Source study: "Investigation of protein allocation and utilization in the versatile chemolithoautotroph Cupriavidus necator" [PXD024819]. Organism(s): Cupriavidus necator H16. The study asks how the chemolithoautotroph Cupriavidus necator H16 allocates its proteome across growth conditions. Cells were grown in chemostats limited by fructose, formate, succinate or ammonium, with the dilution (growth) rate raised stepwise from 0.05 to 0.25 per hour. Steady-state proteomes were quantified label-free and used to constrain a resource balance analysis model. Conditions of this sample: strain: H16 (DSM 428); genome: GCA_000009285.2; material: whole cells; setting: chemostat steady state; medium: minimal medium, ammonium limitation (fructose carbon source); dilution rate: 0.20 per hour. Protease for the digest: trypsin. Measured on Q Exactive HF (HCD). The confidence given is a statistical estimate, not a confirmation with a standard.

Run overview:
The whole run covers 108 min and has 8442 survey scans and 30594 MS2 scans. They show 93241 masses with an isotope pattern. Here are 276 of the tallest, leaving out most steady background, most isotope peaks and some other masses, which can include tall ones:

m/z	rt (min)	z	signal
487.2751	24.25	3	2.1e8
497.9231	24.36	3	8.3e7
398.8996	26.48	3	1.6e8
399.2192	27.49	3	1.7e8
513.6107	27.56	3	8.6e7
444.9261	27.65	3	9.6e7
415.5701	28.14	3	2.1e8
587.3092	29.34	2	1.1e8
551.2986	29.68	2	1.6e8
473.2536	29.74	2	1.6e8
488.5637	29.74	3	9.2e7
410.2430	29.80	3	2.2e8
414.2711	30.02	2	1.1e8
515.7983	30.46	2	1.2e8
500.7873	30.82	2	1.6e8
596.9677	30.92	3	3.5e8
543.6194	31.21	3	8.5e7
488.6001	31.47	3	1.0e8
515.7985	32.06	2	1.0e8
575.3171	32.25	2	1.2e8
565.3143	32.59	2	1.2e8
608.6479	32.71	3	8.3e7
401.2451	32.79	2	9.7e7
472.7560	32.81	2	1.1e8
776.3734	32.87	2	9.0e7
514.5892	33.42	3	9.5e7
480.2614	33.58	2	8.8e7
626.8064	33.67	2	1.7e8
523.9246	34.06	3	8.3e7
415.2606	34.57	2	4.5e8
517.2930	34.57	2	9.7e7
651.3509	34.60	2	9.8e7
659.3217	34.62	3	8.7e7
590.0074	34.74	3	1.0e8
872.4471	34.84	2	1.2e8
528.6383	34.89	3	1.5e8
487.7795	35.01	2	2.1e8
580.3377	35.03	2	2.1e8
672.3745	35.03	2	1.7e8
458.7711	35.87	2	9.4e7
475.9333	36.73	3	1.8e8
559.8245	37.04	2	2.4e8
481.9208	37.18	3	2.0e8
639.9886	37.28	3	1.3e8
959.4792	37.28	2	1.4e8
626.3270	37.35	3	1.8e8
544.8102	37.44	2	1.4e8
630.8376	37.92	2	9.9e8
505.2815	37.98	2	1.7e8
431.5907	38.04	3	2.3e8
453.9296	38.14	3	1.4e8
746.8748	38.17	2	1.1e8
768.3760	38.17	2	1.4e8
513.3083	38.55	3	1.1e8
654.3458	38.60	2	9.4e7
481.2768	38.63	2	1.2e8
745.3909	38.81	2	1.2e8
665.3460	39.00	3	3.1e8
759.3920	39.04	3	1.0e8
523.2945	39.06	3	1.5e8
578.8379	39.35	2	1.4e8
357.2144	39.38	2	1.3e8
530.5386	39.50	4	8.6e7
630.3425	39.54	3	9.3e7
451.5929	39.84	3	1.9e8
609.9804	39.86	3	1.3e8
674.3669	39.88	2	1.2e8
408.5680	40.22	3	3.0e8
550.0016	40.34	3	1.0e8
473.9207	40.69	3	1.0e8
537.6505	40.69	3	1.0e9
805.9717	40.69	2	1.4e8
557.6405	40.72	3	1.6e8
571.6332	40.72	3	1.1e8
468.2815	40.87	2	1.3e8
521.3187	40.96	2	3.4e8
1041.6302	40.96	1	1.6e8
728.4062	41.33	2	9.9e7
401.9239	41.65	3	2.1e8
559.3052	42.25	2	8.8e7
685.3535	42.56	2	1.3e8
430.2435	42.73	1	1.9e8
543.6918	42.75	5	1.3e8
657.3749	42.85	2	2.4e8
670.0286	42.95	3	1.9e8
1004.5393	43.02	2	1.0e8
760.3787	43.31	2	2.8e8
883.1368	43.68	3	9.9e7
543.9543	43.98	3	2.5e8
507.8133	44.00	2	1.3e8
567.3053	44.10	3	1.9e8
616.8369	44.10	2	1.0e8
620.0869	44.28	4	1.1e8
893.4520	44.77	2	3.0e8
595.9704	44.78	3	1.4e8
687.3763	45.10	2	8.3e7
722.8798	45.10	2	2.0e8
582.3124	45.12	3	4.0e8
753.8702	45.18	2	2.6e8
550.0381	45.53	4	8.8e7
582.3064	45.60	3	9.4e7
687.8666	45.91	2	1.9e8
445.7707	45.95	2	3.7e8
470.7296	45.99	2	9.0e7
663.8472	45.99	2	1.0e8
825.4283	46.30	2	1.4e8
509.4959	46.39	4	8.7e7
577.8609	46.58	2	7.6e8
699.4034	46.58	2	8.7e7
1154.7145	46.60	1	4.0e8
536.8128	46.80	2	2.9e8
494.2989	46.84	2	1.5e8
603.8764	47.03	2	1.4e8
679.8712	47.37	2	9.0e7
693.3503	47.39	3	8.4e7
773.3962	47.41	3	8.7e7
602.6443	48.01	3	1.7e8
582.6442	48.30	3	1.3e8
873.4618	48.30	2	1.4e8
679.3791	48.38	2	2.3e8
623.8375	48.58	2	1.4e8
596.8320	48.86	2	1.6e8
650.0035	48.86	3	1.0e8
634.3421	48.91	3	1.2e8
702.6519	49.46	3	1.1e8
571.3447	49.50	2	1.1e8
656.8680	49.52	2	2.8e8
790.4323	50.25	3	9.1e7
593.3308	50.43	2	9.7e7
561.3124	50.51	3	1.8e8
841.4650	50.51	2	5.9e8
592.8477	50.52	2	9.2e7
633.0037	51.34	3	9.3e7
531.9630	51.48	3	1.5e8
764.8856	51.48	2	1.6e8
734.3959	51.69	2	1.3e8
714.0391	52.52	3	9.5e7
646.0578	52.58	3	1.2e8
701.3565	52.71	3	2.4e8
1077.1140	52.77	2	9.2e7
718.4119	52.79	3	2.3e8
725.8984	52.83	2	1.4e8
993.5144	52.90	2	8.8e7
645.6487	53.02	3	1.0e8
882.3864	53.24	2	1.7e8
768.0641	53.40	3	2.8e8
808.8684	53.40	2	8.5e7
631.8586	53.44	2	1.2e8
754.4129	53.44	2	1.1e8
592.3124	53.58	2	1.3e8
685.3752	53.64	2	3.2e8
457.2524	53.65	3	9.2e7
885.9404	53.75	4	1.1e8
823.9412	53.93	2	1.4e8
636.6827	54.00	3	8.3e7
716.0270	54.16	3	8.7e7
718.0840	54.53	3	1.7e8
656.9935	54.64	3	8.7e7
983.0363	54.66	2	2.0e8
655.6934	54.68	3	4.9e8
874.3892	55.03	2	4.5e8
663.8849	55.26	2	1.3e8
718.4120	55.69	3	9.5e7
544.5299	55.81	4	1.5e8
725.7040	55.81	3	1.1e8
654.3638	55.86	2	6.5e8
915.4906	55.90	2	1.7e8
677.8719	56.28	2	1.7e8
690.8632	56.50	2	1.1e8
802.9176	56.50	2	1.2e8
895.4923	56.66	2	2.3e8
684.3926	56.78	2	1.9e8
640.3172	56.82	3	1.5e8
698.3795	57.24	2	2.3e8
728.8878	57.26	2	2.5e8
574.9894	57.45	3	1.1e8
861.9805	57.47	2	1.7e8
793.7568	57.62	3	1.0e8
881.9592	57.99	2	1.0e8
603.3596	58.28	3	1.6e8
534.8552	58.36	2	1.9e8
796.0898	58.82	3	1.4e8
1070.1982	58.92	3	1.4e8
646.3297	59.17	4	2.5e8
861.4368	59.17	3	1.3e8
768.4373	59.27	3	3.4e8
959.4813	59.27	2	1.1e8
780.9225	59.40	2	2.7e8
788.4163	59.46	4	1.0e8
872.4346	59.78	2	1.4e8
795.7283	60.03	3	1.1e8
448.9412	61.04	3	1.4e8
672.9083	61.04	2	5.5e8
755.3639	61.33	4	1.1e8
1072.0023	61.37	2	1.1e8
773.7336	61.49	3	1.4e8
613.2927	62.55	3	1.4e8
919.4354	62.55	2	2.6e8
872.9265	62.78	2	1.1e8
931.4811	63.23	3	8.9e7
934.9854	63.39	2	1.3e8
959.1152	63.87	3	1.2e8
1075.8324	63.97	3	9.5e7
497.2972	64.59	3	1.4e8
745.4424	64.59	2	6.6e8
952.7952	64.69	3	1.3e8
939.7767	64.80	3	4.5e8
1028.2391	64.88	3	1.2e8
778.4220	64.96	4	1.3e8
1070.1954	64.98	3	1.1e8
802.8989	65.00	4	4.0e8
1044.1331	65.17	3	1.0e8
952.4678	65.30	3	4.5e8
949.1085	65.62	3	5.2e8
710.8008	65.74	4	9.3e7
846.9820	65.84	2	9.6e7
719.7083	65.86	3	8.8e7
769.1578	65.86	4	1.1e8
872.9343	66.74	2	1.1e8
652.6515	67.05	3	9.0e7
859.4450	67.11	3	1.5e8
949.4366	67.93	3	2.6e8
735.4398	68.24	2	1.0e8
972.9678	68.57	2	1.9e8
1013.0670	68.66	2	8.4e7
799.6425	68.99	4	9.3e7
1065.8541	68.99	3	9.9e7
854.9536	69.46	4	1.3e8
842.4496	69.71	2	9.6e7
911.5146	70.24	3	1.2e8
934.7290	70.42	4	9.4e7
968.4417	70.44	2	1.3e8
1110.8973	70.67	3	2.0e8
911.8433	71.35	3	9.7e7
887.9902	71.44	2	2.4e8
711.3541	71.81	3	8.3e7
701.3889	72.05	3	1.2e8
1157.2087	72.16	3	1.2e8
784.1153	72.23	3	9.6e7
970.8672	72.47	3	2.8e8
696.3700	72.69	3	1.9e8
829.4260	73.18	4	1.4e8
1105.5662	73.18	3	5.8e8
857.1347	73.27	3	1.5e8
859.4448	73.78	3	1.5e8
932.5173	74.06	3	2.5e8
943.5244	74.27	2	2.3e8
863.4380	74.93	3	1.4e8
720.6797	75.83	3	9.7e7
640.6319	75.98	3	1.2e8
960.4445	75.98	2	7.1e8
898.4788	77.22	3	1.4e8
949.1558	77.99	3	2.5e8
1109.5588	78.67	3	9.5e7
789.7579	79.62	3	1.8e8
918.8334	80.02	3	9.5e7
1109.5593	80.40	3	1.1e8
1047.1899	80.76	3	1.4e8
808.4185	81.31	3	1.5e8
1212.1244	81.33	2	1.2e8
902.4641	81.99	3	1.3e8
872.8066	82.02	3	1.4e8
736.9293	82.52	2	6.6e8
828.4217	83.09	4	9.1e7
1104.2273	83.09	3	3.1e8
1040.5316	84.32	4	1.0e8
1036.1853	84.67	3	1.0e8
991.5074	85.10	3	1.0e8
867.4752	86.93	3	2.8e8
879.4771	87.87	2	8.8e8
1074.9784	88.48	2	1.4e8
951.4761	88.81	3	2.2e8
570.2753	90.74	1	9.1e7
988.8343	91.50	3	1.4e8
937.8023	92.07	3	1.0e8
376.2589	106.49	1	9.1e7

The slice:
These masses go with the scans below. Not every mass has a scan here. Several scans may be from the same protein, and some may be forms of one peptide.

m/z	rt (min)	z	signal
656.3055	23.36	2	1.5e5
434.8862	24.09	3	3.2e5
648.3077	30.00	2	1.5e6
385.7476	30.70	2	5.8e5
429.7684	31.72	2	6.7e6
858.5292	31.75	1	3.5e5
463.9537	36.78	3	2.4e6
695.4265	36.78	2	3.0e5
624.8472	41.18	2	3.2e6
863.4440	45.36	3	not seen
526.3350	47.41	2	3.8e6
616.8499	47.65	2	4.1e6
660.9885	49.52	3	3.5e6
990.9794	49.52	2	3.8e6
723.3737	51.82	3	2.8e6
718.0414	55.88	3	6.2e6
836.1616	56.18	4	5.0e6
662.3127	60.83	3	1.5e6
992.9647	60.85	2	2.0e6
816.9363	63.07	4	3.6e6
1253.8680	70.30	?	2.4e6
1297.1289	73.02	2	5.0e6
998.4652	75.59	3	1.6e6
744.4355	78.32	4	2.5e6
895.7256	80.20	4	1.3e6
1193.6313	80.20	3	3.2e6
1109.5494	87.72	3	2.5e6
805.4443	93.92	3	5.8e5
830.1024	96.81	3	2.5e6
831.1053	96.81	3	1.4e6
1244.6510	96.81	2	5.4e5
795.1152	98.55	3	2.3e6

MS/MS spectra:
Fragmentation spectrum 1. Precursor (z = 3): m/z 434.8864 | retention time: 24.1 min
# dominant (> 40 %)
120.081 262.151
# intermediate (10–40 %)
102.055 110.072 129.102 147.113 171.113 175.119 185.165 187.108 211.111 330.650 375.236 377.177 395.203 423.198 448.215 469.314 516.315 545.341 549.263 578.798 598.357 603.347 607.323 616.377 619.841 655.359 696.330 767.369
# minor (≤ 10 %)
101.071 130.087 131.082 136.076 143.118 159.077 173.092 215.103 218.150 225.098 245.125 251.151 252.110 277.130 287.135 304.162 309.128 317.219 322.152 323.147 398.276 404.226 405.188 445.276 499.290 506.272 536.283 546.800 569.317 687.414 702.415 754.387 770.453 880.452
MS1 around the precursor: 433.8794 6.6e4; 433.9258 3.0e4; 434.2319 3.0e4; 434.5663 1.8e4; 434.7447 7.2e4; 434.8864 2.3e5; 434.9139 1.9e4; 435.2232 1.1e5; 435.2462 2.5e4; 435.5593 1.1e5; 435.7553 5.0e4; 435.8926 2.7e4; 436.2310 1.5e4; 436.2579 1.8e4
Assignments:
ion	m/z
imm H	110.072
imm F	120.081
a2	171.113
int TA	173.092
y1	175.119
int SH	225.098
y2-NH3	245.125
int HI	251.151
y2	262.151
b6^2	304.162
int PSH	322.152
y3	377.177
a4	395.203
b4-H2O	405.188
b4	423.198
y4	448.215
int PSHIA	506.272
b5	536.283
y5	549.263
b6	607.323
y6	696.330
b7	754.387
y7	767.369
y8	880.452
Best candidate: TPSHIAFTADSR (very high, 99%)
Source protein: Cytochrome d1 heme domain (H16_A2341, Q0K984)

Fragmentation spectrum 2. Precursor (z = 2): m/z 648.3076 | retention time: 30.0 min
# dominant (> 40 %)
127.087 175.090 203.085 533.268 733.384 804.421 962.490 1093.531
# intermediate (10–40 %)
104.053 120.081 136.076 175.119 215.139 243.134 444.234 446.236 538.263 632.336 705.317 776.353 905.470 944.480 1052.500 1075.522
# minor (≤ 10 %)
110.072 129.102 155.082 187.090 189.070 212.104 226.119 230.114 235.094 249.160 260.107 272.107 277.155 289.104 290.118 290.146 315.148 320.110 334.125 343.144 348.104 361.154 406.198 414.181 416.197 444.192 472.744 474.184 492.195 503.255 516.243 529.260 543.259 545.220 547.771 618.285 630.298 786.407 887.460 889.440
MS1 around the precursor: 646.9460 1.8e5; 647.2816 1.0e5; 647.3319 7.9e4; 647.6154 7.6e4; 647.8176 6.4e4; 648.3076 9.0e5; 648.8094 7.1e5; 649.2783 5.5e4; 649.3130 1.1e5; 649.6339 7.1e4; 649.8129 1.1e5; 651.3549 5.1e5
Assignments:
ion	m/z
imm M	104.053
a2	175.090
y1	175.119
int MG	189.070
b2	203.085
int GTA-H2O	212.104
int GTA	230.114
int MGT-H2O	272.107
int MGT	290.118
y2	290.146
int MMG	320.110
b3	334.125
int MGTA	361.154
y9-H2O^2	444.234
y4	446.236
y10-H2O^2	472.744
b5-H2O	474.184
b5	492.195
y5-NH3	516.243
y5	533.268
y11-H2O^2	538.263
b6-H2O	545.220
y6	632.336
y7	733.384
y8-H2O	786.407
y8	804.421
y9-H2O	887.460
y9	905.470
y10-H2O	944.480
y10	962.490
y11-H2O	1075.522
y11	1093.531
Best candidate: AMMGTATVSGVDR (very high, 99%)
Source protein: Cell division protein FtsZ (ftsZ, Q0K6M9)

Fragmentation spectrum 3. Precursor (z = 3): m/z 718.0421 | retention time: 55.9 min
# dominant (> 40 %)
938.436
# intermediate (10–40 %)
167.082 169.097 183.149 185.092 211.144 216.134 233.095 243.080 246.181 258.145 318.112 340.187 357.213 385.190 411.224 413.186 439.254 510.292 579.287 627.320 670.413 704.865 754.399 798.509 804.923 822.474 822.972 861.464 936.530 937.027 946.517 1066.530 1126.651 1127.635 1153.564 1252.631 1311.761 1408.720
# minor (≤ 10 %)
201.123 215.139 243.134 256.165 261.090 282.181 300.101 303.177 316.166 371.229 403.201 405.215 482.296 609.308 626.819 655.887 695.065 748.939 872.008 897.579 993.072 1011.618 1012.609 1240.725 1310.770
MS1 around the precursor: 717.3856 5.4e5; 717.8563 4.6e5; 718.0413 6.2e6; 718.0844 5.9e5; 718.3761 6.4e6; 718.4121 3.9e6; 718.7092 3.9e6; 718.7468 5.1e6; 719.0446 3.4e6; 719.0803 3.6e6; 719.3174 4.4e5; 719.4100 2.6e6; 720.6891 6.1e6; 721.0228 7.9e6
Assignments:
ion	m/z
int TV	201.123
int LT	215.139
int SK	216.134
a2	233.095
b2-H2O	243.080
int VGV	256.165
int TVG	258.145
b2	261.090
b3-H2O	300.101
y3	303.177
b3	318.112
int TVGV	357.213
int LTVG	371.229
b4-H2O	413.186
y5	579.287
y11^2	626.819
b6-H2O	627.320
y13^2	704.865
y14^2	754.399
y15^2	804.923
y16^2	861.464
y8	938.436
y18^2	946.517
y9	1066.530
y10	1153.564
y11	1252.631
y13	1408.720
Best candidate: EMGILTVGVVSKPFDFEGAR (very high, 99%)
Source protein: Cell division protein FtsZ (ftsZ, Q0K6M9)

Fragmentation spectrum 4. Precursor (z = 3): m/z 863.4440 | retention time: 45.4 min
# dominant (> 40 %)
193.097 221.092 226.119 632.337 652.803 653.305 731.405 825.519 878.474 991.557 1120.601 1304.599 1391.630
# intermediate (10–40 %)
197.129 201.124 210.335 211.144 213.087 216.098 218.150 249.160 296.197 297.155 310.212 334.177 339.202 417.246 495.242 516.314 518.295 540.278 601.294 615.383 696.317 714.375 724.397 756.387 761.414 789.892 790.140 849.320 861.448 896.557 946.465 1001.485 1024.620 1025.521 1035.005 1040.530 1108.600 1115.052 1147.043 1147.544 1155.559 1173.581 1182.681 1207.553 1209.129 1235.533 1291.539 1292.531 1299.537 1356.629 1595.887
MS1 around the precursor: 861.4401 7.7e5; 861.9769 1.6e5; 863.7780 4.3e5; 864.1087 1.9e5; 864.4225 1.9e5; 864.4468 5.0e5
Assignments:
ion	m/z
y2-NH3	201.124
y2	218.150
y5	516.314
y6	615.383
b7	756.387
y8	825.519
y9	896.557
y11	1024.620
y13	1182.681
Best candidate: GAHMVFITAGM(ox)GGGTGTGAAPIVAQVAK isolated at M+2 (low, 45%); else GAHM(ox)VFITAGMGGGTGTGAAPIVAQVAK isolated at M+2 (low, 40%)
Localization is not certain.
Source protein: Cell division protein FtsZ (ftsZ, Q0K6M9)

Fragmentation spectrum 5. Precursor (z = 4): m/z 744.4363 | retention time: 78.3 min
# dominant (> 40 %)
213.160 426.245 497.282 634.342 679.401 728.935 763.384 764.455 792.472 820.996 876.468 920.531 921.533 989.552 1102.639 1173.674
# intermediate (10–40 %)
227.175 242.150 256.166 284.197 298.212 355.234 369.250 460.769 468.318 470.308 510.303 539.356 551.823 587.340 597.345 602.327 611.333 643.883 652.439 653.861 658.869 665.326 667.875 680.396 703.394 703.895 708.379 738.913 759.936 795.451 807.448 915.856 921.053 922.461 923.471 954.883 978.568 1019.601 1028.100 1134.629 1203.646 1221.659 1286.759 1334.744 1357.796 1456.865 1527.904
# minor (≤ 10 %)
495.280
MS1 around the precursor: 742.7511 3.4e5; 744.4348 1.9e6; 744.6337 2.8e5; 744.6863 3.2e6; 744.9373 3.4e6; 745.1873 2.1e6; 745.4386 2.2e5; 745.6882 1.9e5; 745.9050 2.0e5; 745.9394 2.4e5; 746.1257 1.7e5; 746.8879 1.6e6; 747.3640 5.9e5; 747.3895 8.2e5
Assignments:
ion	m/z
b2	213.160
int LL	227.175
int AVA	242.150
int ALA	256.166
int LAV	284.197
int LLA	298.212
int LAVA	355.234
int ALAL	369.250
y4	426.245
b9^2	460.769
b4	470.308
y9^2	495.280
y5	497.282
b10^2	510.303
y10^2	551.823
y11^2	587.340
b12-H2O^2	602.327
b12^2	611.333
y6	634.342
y12^2	643.883
b13-H2O^2	658.869
b13^2	667.875
y13^2	679.401
y14^2	728.935
b15^2	759.936
y7	763.384
y15^2	764.455
b8	792.472
y16^2	820.996
y8	876.468
b9	920.531
y18^2	921.053
y27^3	921.533
y19^2	978.568
y9	989.552
b10	1019.601
y20^2	1028.100
y10	1102.639
b11	1134.629
y11	1173.674
b12-H2O	1203.646
b12	1221.659
y12	1286.759
b13	1334.744
y13	1357.796
y14	1456.865
y15	1527.904
Best candidate: LVTRPPGAQVDSLLAVALALLLEHAPGPR (very high, 99%)
Source protein: 16S rRNA (Cytosine(967)-C(5))-methyltransferase RsmB (sun2, Q0K5G8)

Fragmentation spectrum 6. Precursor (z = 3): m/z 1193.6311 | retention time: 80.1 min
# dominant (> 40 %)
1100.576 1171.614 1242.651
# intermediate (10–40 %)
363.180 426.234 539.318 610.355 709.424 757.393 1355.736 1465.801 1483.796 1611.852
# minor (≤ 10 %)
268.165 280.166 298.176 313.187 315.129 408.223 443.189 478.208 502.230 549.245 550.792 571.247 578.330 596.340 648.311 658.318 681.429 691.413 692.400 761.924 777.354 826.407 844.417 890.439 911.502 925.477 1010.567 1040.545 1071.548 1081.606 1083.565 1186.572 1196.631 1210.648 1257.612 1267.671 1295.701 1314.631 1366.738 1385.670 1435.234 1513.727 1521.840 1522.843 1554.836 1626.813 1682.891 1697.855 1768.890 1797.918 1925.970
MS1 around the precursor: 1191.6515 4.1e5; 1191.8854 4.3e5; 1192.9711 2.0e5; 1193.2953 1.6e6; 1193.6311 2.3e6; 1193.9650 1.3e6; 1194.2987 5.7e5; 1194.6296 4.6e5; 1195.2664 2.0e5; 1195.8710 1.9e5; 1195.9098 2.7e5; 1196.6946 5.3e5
Assignments:
ion	m/z
b3	268.165
int PVT-H2O	280.166
int PVT	298.176
int AQL	313.187
int QDA	315.129
y3	363.180
int PVTQ	426.234
y4	478.208
int PGFAE	502.230
int PVTQL	539.318
y5	549.245
y10^2	550.792
b6-H2O	578.330
b6	596.340
y6	648.311
a7	681.429
b7-H2O	691.413
b7-NH3	692.400
b7	709.424
y7	777.354
y8	890.439
b10	1010.567
b11	1081.606
y10	1100.576
y11	1171.614
b12	1210.648
y12	1242.651
b13	1267.671
y13	1355.736
b14	1366.738
b15	1465.801
y14	1483.796
y15	1554.836
y16	1611.852
y17	1682.891
y18	1797.918
y19	1925.970
Best candidate: AVPVTQLPGFAEGVVSVQDAGAQLAAPLLEVADGMR isolated at M+2 (very high, 99%)
Source protein: 16S rRNA (Cytosine(967)-C(5))-methyltransferase RsmB (sun2, Q0K5G8)

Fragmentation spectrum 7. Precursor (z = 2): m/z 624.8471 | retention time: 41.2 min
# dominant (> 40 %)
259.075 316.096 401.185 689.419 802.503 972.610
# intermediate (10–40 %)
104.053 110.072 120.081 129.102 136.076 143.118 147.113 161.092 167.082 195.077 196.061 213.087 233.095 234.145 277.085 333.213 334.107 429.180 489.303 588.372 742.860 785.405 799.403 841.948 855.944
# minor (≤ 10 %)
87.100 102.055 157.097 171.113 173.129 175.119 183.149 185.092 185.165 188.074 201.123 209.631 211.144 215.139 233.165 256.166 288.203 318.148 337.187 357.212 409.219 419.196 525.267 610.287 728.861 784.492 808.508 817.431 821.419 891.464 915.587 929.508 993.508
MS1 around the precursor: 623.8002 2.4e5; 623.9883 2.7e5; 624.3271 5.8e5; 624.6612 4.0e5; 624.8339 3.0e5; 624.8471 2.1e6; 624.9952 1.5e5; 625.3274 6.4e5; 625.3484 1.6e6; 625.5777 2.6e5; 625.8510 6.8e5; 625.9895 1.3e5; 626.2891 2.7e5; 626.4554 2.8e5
Assignments:
ion	m/z
a1	102.055
imm M	104.053
y1-H2O	129.102
int GI-CO	143.118
y1	147.113
int VG	157.097
int GI	171.113
int TV-CO	173.129
int TV	201.123
b2-CH4SO	213.087
int LT	215.139
y2	234.145
int VGV	256.166
b2-H2O	259.075
b2	277.085
b3-H2O	316.096
int M(ox)GI	318.148
y3	333.213
b3	334.107
int TVGV	357.212
b4-H2O	429.180
y5	489.303
y6	588.372
y7	689.419
y8-H2O	784.492
b8-H2O	799.403
y8	802.503
y9	915.587
y10	972.610
Best candidate: EM(ox)GILTVGVVSK (very high, 99%)
Source protein: Cell division protein FtsZ (ftsZ, Q0K6M9)

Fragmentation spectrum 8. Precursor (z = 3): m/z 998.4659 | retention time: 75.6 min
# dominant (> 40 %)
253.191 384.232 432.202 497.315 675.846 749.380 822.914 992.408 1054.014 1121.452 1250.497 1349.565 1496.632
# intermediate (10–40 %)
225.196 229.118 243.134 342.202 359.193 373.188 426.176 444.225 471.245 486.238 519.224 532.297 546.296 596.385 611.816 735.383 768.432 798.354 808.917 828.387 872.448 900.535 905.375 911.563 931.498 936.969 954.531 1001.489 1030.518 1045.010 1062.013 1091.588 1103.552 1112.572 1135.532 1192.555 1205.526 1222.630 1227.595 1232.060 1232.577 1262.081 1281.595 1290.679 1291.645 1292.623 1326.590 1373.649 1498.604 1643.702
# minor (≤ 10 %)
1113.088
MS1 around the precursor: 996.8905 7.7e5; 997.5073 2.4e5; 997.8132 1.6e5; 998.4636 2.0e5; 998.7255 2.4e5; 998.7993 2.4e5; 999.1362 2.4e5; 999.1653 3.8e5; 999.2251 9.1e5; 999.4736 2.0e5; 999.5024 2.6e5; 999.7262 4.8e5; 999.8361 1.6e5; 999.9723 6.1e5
Assignments: none
Best candidate: not identified

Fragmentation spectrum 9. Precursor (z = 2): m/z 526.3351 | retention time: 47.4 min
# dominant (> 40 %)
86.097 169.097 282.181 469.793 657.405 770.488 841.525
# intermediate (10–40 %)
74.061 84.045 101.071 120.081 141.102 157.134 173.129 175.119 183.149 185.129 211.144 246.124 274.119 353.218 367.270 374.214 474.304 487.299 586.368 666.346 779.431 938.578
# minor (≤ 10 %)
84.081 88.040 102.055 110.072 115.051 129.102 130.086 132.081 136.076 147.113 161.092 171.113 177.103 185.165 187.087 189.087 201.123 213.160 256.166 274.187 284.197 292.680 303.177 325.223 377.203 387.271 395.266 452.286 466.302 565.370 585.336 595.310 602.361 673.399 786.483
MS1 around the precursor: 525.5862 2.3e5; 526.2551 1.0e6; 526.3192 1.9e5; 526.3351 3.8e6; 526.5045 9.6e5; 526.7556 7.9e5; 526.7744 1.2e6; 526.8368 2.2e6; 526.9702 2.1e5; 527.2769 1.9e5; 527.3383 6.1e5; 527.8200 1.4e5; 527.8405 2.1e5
Assignments:
ion	m/z
imm Q-NH3	84.045
imm L/I	86.097
imm Q	101.071
int AP-CO	141.102
a2	157.134
int AP	169.097
int VA	171.113
y1	175.119
int PI-CO	183.149
b2	185.129
int IV-CO	185.165
int PI	211.144
int IV	213.160
int ALA	256.166
b3	282.181
int IVA	284.197
y2	303.177
a4	367.270
y3	374.214
b4	395.266
y9^2	469.793
y4	487.299
b6	565.370
y6	657.405
y7	770.488
y9	938.578
Best candidate: LAPIVALAQR (low, 60%); else LAPIAVLAQR (very low, 35%)
The peaks leave doubt about the order of one residue pair.
Source protein: Mannitol dehydrogenase family protein (DDK22_00710, A0A367PQZ7), if the peptide is right
Probable second peptide in the scan: SWLAFATEK (2+, m/z 526.77): y1 147.113, b2 274.119, y3 377.203, y5 595.310, y6 666.346, y7 779.431

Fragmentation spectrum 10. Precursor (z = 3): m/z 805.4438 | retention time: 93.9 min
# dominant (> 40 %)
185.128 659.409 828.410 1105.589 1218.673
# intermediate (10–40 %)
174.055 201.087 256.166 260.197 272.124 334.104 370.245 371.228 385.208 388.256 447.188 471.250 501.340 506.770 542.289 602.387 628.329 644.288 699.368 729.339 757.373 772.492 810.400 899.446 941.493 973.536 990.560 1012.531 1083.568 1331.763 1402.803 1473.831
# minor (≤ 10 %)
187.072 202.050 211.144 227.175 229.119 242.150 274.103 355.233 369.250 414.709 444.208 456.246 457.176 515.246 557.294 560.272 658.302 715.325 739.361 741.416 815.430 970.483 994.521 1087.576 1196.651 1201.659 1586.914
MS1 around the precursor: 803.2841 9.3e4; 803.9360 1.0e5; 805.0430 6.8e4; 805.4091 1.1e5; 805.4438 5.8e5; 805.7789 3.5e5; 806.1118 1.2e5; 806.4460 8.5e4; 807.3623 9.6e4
Assignments:
ion	m/z
b2	185.128
int DA	187.072
int AE	201.087
int LL	227.175
int LD	229.119
int LQ	242.150
b3	256.166
y2	260.197
int AEA	272.124
int ASD	274.103
int DW(diox)	334.104
int LQL	355.233
int IAAL	369.250
y3-H2O	370.245
y3-NH3	371.228
b4	385.208
y3	388.256
int LDW(diox)	447.188
b5	456.246
y4	501.340
int LLDW(diox)	560.272
y5	602.387
b7	658.302
y6	659.409
b8	729.339
y7	772.492
b9-H2O	810.400
b9	828.410
b10	941.493
y8-NH3	973.536
y8	990.560
b11-H2O	994.521
b11	1012.531
b12	1083.568
y9-H2O	1087.576
y9	1105.589
b13	1196.651
y10	1218.673
y11	1331.763
y12	1402.803
y13	1473.831
y14	1586.914
Best candidate: ALAEASDAVIAALLDW(diox)IGTLQLK (high, 90%)
Source protein: ABC transporter (H16_A0131, Q0KFD8)

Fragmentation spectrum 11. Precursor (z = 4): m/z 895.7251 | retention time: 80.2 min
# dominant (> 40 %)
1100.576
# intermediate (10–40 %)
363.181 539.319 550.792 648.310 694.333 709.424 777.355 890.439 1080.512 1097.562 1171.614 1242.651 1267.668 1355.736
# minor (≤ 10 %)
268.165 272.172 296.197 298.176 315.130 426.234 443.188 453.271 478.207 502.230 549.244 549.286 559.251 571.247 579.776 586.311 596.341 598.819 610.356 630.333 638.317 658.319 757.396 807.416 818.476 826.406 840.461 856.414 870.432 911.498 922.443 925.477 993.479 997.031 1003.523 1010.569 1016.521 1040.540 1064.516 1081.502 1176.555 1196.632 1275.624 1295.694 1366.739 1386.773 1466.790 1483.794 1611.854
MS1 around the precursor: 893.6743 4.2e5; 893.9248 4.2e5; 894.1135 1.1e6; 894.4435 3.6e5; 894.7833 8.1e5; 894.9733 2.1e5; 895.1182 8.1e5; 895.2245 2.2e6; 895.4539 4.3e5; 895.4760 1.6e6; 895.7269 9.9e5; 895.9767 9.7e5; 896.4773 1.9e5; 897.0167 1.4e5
Assignments:
ion	m/z
b3	268.165
int VPV	296.197
int PVT	298.176
int QDA	315.130
y3	363.181
int PVTQ	426.234
int PLLE	453.271
y4	478.207
int PGFAE	502.230
int PVTQL	539.319
y5	549.244
y10^2	550.792
int PGFAEG	559.251
y11^2	586.311
b6	596.341
y6	648.310
b7	709.424
y7	777.355
y8	890.439
y9	1003.523
b10	1010.569
y22-NH3^2	1097.562
y10	1100.576
y11	1171.614
y12	1242.651
b13	1267.668
y13	1355.736
b14	1366.739
y14	1483.794
y16	1611.854
Best candidate: AVPVTQLPGFAEGVVSVQDAGAQLAAPLLEVADGMR isolated at M+3 (very high, 98%)
Source protein: 16S rRNA (Cytosine(967)-C(5))-methyltransferase RsmB (sun2, Q0K5G8)

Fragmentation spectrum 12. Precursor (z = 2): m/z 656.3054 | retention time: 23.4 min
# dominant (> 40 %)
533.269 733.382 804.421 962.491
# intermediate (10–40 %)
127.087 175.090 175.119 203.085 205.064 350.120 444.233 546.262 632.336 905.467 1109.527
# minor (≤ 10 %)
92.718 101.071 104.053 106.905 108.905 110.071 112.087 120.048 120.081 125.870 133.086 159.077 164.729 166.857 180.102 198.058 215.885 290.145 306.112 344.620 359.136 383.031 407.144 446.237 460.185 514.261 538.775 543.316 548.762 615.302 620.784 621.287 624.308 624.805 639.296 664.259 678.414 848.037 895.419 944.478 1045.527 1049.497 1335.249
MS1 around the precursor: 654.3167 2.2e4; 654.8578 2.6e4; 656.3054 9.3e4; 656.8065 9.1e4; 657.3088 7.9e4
Relative to scan 2, this peptide measures about 16.00 Da heavier. The peaks in common include scan 2's y2, y4, y5, y6, y7, y8, y9 and y10. Moved by the same mass: that scan's b3 to 350.120, y11 to 1109.527.
Assignments:
ion	m/z
imm M	104.053
imm R-NH3	112.087
int GT	159.077
a2	175.090
y1	175.119
b2	203.085
int M(ox)G	205.064
y2	290.145
int M(ox)GT	306.112
b3	350.120
b4	407.144
y9-H2O^2	444.233
y4	446.237
y5	533.269
y11-H2O^2	546.262
y6-NH3	615.302
y12^2	620.784
y12^2 isotope	621.287
precursor-CH4SO^2	624.308
y6	632.336
y7	733.382
y8	804.421
y9	905.467
y10-H2O	944.478
y10	962.491
y11-CH4SO	1045.527
y11	1109.527
Best candidate: AMM(ox)GTATVSGVDR (very high, 99%)
Source protein: Cell division protein FtsZ (ftsZ, Q0K6M9)

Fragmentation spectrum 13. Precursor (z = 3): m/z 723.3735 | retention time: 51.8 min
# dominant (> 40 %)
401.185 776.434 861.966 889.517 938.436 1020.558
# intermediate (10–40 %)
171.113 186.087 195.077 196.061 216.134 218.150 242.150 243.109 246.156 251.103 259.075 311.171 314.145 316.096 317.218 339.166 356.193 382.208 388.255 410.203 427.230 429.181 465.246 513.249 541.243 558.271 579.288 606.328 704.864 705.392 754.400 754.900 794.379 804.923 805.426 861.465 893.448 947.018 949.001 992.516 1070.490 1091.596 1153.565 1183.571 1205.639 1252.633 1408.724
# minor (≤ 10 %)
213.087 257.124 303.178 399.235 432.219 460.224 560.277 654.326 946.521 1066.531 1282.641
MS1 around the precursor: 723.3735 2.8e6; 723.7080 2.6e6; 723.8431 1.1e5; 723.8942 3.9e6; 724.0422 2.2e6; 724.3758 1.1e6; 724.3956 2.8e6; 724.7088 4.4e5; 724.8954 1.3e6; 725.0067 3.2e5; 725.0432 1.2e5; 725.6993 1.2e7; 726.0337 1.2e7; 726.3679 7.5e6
Relative to scan 3, this peptide measures about 15.99 Da heavier. Recurring here: that scan's y10, y11, y13, y13^2, y14^2, y15^2, y16^2 and y18^2.
Assignments:
ion	m/z
b2-CH4SO	213.087
y2	246.156
b2-H2O	259.075
y3	303.178
b3-H2O	316.096
b4-H2O	429.181
y4	432.219
b5	560.277
y5	579.288
y13^2	704.864
y14^2	754.400
y14^2 isotope	754.900
y15^2	804.923
y15^2 isotope	805.426
y16^2	861.465
y16^2 isotope	861.966
y8	938.436
y18^2	946.521
y18^2 isotope	947.018
y9	1066.531
y10	1153.565
y11	1252.633
y13	1408.724
Best candidate: EM(ox)GILTVGVVSKPFDFEGAR (very high, 99%)
Source protein: Cell division protein FtsZ (ftsZ, Q0K6M9)
Probable second peptide in the scan: LGANAMLAVSMAVAK (2+, m/z 723.89): b2 171.113, y2 218.150, b3 242.150, y3 317.218, b4 356.193, y4 388.255, b5 427.230, b6 558.271, y6 606.328, y7 705.392, y8 776.434, y9 889.517, y10 1020.558, y11 1091.596, y12 1205.639

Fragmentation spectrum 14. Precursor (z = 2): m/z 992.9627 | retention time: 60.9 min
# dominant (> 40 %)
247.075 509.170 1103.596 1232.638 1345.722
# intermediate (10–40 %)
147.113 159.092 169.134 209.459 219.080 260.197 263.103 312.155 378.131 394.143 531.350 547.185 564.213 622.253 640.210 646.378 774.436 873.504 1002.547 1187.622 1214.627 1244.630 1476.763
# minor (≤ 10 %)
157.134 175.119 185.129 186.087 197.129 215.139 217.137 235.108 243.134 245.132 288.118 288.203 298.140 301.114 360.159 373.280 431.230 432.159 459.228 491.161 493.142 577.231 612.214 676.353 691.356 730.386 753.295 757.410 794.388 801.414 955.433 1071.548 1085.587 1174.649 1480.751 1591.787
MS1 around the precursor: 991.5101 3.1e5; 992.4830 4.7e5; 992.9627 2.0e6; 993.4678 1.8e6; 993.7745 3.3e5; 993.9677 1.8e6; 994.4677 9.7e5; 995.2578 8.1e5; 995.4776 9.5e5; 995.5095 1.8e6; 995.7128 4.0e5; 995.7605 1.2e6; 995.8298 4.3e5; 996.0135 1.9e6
Assignments:
ion	m/z
y1	147.113
int TI-H2O	197.129
int TI	215.139
int MI-CO	217.137
a2	219.080
int DF-CO	235.108
int IE	243.134
int MI	245.132
b2	247.075
y2	260.197
int DF	263.103
int QDG	301.114
int DMI	360.159
y3	373.280
int DFD	378.131
b3	394.143
b4-H2O	491.161
b4	509.170
y5	531.350
a5	612.214
b5	640.210
y6	646.378
b6	753.295
y7-NH3	757.410
y7	774.436
y8	873.504
y9	1002.547
y10-H2O	1085.587
y10	1103.596
y11-H2O	1214.627
y11	1232.638
y12	1345.722
y13	1476.763
y14	1591.787
Best candidate: MDFDMIETEVQDGTIIK (very high, 99%)
Source protein: Cell division protein FtsZ (ftsZ, Q0K6M9)

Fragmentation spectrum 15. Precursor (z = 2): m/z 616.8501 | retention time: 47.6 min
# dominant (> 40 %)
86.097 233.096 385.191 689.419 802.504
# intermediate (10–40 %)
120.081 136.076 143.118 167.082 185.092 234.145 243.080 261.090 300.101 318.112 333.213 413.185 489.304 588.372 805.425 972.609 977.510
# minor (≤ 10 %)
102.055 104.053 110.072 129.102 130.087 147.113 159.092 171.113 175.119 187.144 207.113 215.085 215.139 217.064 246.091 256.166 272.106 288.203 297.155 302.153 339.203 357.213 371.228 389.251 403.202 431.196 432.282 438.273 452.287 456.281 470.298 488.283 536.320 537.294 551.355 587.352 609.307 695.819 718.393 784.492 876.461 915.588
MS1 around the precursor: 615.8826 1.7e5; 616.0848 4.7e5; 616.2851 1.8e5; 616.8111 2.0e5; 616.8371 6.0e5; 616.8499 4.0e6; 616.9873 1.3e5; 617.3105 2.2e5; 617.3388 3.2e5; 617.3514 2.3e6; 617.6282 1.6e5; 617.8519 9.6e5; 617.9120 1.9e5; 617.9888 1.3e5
Compared with scan 7, the neutral mass is about 15.99 Da lighter. Shared peaks include that scan's y2, y3, y5, y6, y7, y8, y9 and y10. Shifted by that mass: that scan's b2 to 261.090, b3 to 318.112.
Assignments:
ion	m/z
imm L/I	86.097
a1	102.055
imm M	104.053
y1-H2O	129.102
y1-NH3	130.087
int GI-CO	143.118
y1	147.113
int GI	171.113
int LT-CO	187.144
int LT	215.139
a2	233.096
y2	234.145
b2-H2O	243.080
int VGV	256.166
b2	261.090
b3-H2O	300.101
int MGI	302.153
b3	318.112
y3	333.213
int TVGV	357.213
int LTVG	371.228
a4	403.202
b4-H2O	413.185
b4	431.196
y4	432.282
y5	489.304
y6	588.372
y7	689.419
y8-H2O	784.492
y8	802.504
y9	915.588
y10	972.609
Best candidate: EMGILTVGVVSK (very high, 99%)
Source protein: Cell division protein FtsZ (ftsZ, Q0K6M9)

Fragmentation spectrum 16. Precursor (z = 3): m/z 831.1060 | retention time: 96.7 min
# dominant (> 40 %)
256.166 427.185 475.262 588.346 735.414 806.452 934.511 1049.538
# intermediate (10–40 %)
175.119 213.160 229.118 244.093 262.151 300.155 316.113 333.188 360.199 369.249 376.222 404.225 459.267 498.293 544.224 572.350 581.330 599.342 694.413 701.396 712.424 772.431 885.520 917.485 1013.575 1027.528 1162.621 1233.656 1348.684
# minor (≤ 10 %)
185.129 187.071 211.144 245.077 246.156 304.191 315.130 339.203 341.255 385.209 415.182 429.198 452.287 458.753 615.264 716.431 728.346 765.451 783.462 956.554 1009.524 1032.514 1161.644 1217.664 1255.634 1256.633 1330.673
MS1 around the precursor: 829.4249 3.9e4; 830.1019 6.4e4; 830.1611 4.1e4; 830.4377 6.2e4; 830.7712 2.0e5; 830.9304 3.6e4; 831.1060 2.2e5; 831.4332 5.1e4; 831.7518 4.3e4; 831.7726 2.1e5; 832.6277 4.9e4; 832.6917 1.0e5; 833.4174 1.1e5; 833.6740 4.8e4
Assignments:
ion	m/z
y1	175.119
int AL	185.129
int AD	187.071
int ID	229.118
int DQ	244.093
int DE	245.077
b3	256.166
y2	262.151
int IAD	300.155
int DQA	315.130
int ADE	316.113
y3	333.188
a4	341.255
b4	369.249
y4	404.225
int DALD	415.182
int IADE	429.198
y9-H2O^2	458.753
y5	475.262
b5	498.293
b6-H2O	581.330
y6	588.346
b6	599.342
b7-H2O	694.413
b7	712.424
y7	735.414
b8-H2O	765.451
b8	783.462
y8	806.452
y9-NH3	917.485
y9	934.511
b10-H2O	1009.524
b10	1027.528
y10-NH3	1032.514
y10	1049.538
y11	1162.621
y12	1233.656
b12	1255.634
b12 isotope	1256.633
y13-H2O	1330.673
y13	1348.684
Best candidate: AALLETIADEIDALDQAFIAAASR isolated at M+3 (very high, 99%)
Source protein: Aldehyde dehydrogenase (NADP(+)) (H16_B0322, Q0K4F2)

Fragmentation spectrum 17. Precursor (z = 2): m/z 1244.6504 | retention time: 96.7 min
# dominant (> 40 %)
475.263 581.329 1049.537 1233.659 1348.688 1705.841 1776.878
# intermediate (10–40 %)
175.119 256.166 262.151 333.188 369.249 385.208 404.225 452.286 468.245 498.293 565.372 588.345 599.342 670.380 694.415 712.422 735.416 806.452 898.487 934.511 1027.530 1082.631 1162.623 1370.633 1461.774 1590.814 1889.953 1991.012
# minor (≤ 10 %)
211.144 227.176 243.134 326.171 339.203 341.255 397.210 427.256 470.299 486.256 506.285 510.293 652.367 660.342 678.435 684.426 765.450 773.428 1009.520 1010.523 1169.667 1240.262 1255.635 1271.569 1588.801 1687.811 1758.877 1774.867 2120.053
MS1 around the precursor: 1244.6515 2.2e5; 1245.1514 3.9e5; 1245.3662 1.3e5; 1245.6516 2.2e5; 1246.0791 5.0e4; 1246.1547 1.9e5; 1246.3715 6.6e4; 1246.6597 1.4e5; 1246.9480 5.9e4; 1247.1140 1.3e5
Assignments:
ion	m/z
y1	175.119
int LL	227.176
int LE	243.134
b3	256.166
y2	262.151
y3	333.188
a4	341.255
b4	369.249
y4	404.225
int ALLE	427.256
a5	470.299
y5	475.263
b5	498.293
b6-H2O	581.329
y6	588.345
b6	599.342
a7	684.426
b7-H2O	694.415
b7	712.422
y7	735.416
b8-H2O	765.450
y8	806.452
b9	898.487
y9	934.511
b10-H2O	1009.520
b10-H2O isotope	1010.523
b10	1027.530
y10	1049.537
y11	1162.623
y12	1233.659
b12	1255.635
y13	1348.688
y14	1461.774
y15	1590.814
y16	1705.841
y17-H2O	1758.877
y17	1776.878
y18	1889.953
y19	1991.012
y20	2120.053
Best candidate: AALLETIADEIDALDQAFIAAASR (very high, 99%)
Source protein: Aldehyde dehydrogenase (NADP(+)) (H16_B0322, Q0K4F2)

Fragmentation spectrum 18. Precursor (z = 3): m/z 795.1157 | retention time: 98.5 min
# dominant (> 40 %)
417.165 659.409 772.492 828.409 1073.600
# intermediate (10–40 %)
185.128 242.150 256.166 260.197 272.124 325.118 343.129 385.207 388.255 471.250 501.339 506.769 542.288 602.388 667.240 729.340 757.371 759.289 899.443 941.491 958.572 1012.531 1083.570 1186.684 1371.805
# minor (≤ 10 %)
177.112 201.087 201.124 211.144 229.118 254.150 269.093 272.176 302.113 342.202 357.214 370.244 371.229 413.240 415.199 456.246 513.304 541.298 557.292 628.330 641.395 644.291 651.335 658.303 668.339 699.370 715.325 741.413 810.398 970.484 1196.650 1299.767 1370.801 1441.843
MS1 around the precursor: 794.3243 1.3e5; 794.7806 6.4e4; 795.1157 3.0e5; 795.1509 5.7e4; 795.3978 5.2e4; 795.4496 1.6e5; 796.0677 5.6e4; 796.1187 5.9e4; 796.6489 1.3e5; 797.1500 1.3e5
Assignments:
ion	m/z
b2	185.128
int AE	201.087
int LD-CO	201.124
int LD	229.118
int LQ	242.150
b3	256.166
y2	260.197
int AEA	272.124
int DW	302.113
int LLD	342.202
a4	357.214
y3-H2O	370.244
y3-NH3	371.229
b4	385.207
y3	388.255
int ALLD	413.240
int LDW	415.199
b5	456.246
y4	501.339
y5	602.388
y6-H2O	641.395
b7	658.303
y6	659.409
b8	729.340
y7	772.492
b9-H2O	810.398
b9	828.409
b10	941.491
y8	958.572
b11	1012.531
y9	1073.600
b12	1083.570
y10	1186.684
b13	1196.650
y11	1299.767
y12	1370.801
y12 isotope	1371.805
y13	1441.843
Best candidate: ALAEASDAVIAALLDWIGTLQLK isolated at M+1 (very high, 99%)
Source protein: ABC transporter (H16_A0131, Q0KFD8)

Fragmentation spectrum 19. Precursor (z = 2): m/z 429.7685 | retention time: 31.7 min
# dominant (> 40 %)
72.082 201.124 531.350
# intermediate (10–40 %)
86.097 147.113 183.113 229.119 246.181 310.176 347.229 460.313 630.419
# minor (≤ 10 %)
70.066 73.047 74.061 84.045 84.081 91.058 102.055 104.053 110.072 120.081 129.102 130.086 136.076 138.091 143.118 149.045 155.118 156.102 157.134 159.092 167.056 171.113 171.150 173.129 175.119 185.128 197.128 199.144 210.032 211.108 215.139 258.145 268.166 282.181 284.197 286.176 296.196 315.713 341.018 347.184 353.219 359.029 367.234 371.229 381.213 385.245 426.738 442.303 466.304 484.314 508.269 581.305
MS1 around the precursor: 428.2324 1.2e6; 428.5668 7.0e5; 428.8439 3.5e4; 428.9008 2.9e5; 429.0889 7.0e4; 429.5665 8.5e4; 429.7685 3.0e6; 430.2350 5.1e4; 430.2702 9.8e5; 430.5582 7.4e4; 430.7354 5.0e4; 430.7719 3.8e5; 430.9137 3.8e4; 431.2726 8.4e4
Assignments:
ion	m/z
imm V	72.082
imm T	74.061
imm E-H2O	84.045
imm K-NH3	84.081
imm L/I	86.097
a1	102.055
y1-H2O	129.102
y1-NH3	130.086
int VA-CO	143.118
y1	147.113
int AI-CO	157.134
int VA	171.113
int VV-CO	171.150
int AI	185.128
int IT-H2O	197.128
int VV	199.144
a2	201.124
b2-H2O	211.108
int IT	215.139
b2	229.119
y2	246.181
int AIT-H2O	268.166
int VAI	284.197
int AIT	286.176
b3-H2O	310.176
y6^2	315.713
y3	347.229
b4-H2O	381.213
int VAIT	385.245
y4-H2O	442.303
y4	460.313
y5	531.350
y6	630.419
Best candidate: EVVAITVK (very high, 99%)
Source protein: DUF5666 domain-containing protein (H16_A0496, Q0KEC5)

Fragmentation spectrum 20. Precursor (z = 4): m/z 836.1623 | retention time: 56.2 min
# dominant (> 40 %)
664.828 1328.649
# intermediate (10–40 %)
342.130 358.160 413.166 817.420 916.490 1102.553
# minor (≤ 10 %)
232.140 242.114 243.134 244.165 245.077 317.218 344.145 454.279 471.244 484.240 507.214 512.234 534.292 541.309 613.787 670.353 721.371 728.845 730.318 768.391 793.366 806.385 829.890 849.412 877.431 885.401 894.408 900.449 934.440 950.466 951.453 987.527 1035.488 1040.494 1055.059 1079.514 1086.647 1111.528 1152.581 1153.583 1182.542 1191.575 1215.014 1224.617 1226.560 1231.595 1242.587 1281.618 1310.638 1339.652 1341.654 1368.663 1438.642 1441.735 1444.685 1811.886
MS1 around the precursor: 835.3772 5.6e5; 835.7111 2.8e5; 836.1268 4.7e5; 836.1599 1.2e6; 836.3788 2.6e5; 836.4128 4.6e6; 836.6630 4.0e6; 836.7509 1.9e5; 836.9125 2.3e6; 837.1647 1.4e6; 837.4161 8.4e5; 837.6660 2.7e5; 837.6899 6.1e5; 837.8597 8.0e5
Assignments:
ion	m/z
b3-H2O	242.114
int LE	243.134
int DE	245.077
y3	317.218
int PED	342.130
int VDE	344.145
int DEL	358.160
int PEDA	413.166
y4	454.279
int DELL	471.244
int PEDAV	512.234
int YKLE	534.292
y5	541.309
y12^2	664.828
y6	670.353
y13^2	721.371
b8-H2O	730.318
y20^3	768.391
y7	817.420
b15^2	829.890
b16-H2O^2	885.401
b16^2	894.408
y8	916.490
y9	987.527
y10	1102.553
b11	1152.581
b11 isotope	1153.583
y11	1231.595
b12	1281.618
y12-H2O	1310.638
y12	1328.649
y13	1441.735
b13	1444.685
Best candidate: TTGC(cam)SGLAYKLEYVDELLPEDAVFESHGIK (very high, 99%)
Source protein: Iron-binding protein IscA (iscA, Q0KCH0)

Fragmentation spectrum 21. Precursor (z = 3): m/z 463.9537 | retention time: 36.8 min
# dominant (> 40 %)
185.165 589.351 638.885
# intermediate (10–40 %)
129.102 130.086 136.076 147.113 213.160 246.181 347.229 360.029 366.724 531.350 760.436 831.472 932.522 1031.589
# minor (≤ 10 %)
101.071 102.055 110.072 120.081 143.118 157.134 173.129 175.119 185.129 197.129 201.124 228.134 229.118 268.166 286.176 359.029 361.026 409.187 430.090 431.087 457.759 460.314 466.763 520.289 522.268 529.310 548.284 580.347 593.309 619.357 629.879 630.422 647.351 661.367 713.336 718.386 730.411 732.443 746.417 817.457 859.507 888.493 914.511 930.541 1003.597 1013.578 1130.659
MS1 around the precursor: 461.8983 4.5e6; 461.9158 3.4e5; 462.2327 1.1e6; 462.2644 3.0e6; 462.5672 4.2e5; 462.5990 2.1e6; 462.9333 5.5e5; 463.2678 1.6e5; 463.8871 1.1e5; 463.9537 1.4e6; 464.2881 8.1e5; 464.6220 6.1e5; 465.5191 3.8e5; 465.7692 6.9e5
Against scan 19, the neutral mass is about 531.32 Da heavier. The peaks in common include scan 19's y1, y2, y3, y4, y5 and y6. Moved by the same mass: that scan's b2 to 760.436 (b6 here).
Assignments:
ion	m/z
imm E	102.055
y1-H2O	129.102
y1-NH3	130.086
imm Y	136.076
y1	147.113
int AI-CO	157.134
int TV-CO	173.129
int AI	185.129
a2	185.165
int TV	201.124
b2	213.160
int EV	229.118
y2	246.181
int AIT-H2O	268.166
int AIT	286.176
y3	347.229
y4	460.314
y5	531.350
int VYRE	548.284
y10-H2O^2	580.347
y10^2	589.351
y11-H2O^2	629.879
y6	630.422
y11^2	638.885
b5	661.367
a6	732.443
b6	760.436
b7	859.507
b8	930.541
Best candidate: IVYREVVAITVK (very high, 99%)
Source protein: DUF5666 domain-containing protein (H16_A0496, Q0KEC5)

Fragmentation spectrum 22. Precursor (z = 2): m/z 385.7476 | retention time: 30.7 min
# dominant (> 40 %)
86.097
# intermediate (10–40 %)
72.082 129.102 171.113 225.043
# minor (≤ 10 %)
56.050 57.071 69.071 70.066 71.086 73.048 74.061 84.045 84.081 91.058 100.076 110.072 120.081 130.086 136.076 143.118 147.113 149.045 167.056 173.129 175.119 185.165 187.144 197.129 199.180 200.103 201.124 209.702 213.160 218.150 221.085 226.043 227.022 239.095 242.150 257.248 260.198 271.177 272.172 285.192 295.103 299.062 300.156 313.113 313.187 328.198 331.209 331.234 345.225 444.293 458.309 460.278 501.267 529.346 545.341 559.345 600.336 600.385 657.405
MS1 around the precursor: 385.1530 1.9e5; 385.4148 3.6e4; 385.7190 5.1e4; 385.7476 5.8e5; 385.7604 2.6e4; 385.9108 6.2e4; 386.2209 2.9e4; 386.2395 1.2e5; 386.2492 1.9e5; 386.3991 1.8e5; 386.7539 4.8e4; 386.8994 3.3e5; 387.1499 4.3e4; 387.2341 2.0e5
Assignments:
ion	m/z
imm V	72.082
imm Q-NH3	84.045
imm L/I	86.097
a2	143.118
b2	171.113
y1	175.119
int AQ	200.103
b3	242.150
y2-NH3	271.177
int AQL	313.187
y4	529.346
y5	600.385
Best candidate: VAAQLIR (very low, 30%)
Source protein: Tetratricopeptide repeat protein (BJN34_26245, A0A1U9UXD1), if the peptide is right

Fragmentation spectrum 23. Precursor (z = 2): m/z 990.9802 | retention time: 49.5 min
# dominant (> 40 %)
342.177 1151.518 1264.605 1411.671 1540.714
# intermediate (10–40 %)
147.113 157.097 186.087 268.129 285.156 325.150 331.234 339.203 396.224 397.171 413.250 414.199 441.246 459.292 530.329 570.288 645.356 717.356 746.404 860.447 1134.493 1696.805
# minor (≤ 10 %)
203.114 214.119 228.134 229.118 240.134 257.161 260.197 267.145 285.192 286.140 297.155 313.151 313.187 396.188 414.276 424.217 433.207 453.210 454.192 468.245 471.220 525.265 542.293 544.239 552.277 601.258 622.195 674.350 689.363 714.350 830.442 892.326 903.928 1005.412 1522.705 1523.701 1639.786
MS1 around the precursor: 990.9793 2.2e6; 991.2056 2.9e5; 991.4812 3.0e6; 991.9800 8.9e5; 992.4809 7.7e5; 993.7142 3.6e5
Assignments:
ion	m/z
y1	147.113
b2	157.097
int QG	186.087
int VQ	228.134
int VE	229.118
a3	257.161
y2	260.197
b3-H2O	267.145
b3-NH3	268.129
b3	285.156
int GVE	286.140
int QAL	313.187
b4-NH3	325.150
y3	331.234
b4	342.177
a5	413.250
int QGVE	414.199
b5-NH3	424.217
int GVEF	433.207
b5	441.246
y4	459.292
y5	530.329
a6	542.293
b6-H2O	552.277
b6	570.288
y6	645.356
a7	689.363
b7	717.356
y7	746.404
b8	830.442
y8	860.447
y16-H2O^2	903.928
y10-NH3	1134.493
y10	1151.518
y11	1264.605
y12	1411.671
y13-H2O	1522.705
y13-H2O isotope	1523.701
y13	1540.714
y14	1639.786
y15	1696.805
Best candidate: GVQGVEFIC(cam)MNTDAQALK (very high, 99%)
Source protein: Cell division protein FtsZ (ftsZ, Q0K6M9)

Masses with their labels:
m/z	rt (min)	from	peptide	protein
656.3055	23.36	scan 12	AMM(ox)GTATVSGVDR	ftsZ
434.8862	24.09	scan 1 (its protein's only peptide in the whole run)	TPSHIAFTADSR	Cytochrome d1 heme domain (Q0K984) (rests on one peptide)
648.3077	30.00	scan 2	AMMGTATVSGVDR	ftsZ
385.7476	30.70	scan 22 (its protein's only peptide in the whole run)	VAAQLIR (only a guess)	Tetratricopeptide repeat protein (A0A1U9UXD1), if the peptide is right (rests on one peptide)
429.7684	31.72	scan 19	EVVAITVK	DUF5666 domain-containing protein (Q0KEC5)
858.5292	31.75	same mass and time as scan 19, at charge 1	EVVAITVK	DUF5666 domain-containing protein (Q0KEC5)
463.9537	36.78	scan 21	IVYREVVAITVK	DUF5666 domain-containing protein (Q0KEC5)
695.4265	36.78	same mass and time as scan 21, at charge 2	IVYREVVAITVK	DUF5666 domain-containing protein (Q0KEC5)
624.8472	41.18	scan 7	EM(ox)GILTVGVVSK	ftsZ
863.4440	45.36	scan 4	GAHMVFITAGM(ox)GGGTGTGAAPIVAQVAK isolated at M+2 (site uncertain)	ftsZ
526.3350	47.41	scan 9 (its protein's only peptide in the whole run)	LAPIVALAQR (uncertain)	Mannitol dehydrogenase family protein (A0A367PQZ7), if the peptide is right (rests on one peptide)
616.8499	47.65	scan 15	EMGILTVGVVSK	ftsZ
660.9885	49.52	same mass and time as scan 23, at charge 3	GVQGVEFIC(cam)MNTDAQALK	ftsZ
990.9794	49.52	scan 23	GVQGVEFIC(cam)MNTDAQALK	ftsZ
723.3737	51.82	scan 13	EM(ox)GILTVGVVSKPFDFEGAR	ftsZ
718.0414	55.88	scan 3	EMGILTVGVVSKPFDFEGAR	ftsZ
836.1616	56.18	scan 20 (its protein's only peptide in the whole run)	TTGC(cam)SGLAYKLEYVDELLPEDAVFESHGIK	iscA (rests on one peptide)
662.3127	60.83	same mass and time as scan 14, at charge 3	MDFDMIETEVQDGTIIK	ftsZ
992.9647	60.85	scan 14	MDFDMIETEVQDGTIIK	ftsZ
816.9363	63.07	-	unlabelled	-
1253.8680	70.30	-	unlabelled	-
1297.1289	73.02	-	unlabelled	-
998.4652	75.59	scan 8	unlabelled	-
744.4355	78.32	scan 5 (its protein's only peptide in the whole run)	LVTRPPGAQVDSLLAVALALLLEHAPGPR	sun2 (rests on one peptide)
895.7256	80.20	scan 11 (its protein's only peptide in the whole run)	AVPVTQLPGFAEGVVSVQDAGAQLAAPLLEVADGMR isolated at M+3	sun2 (rests on one peptide)
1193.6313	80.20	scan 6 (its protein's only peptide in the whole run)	AVPVTQLPGFAEGVVSVQDAGAQLAAPLLEVADGMR isolated at M+2	sun2 (rests on one peptide)
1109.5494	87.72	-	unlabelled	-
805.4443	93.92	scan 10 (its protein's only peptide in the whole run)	ALAEASDAVIAALLDW(diox)IGTLQLK	ABC transporter (Q0KFD8) (rests on one peptide)
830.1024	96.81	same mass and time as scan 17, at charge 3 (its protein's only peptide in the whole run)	AALLETIADEIDALDQAFIAAASR	Aldehyde dehydrogenase (NADP(+)) (Q0K4F2) (rests on one peptide)
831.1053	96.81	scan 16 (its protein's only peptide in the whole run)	AALLETIADEIDALDQAFIAAASR isolated at M+3	Aldehyde dehydrogenase (NADP(+)) (Q0K4F2) (rests on one peptide)
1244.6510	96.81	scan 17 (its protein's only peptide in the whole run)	AALLETIADEIDALDQAFIAAASR	Aldehyde dehydrogenase (NADP(+)) (Q0K4F2) (rests on one peptide)
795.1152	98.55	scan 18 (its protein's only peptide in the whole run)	ALAEASDAVIAALLDWIGTLQLK isolated at M+1	ABC transporter (Q0KFD8) (rests on one peptide)

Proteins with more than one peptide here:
- Scans 2, 3, 4, 7, 12, 13, 14, 15 and 23: 6 peptides of Cell division protein FtsZ (ftsZ, Q0K6M9). These scans cover residues 1-17, 36-53, 94-141 and 223-235 of its 397 residues.
- Scans 5, 6 and 11: 2 peptides of 16S rRNA (Cytosine(967)-C(5))-methyltransferase RsmB (sun2, Q0K5G8). These scans cover residues 74-102 and 236-271 of its 466 residues.
- Scans 19 and 21: 2 peptides of DUF5666 domain-containing protein (H16_A0496, Q0KEC5). These scans cover residues 178-189 of its 197 residues.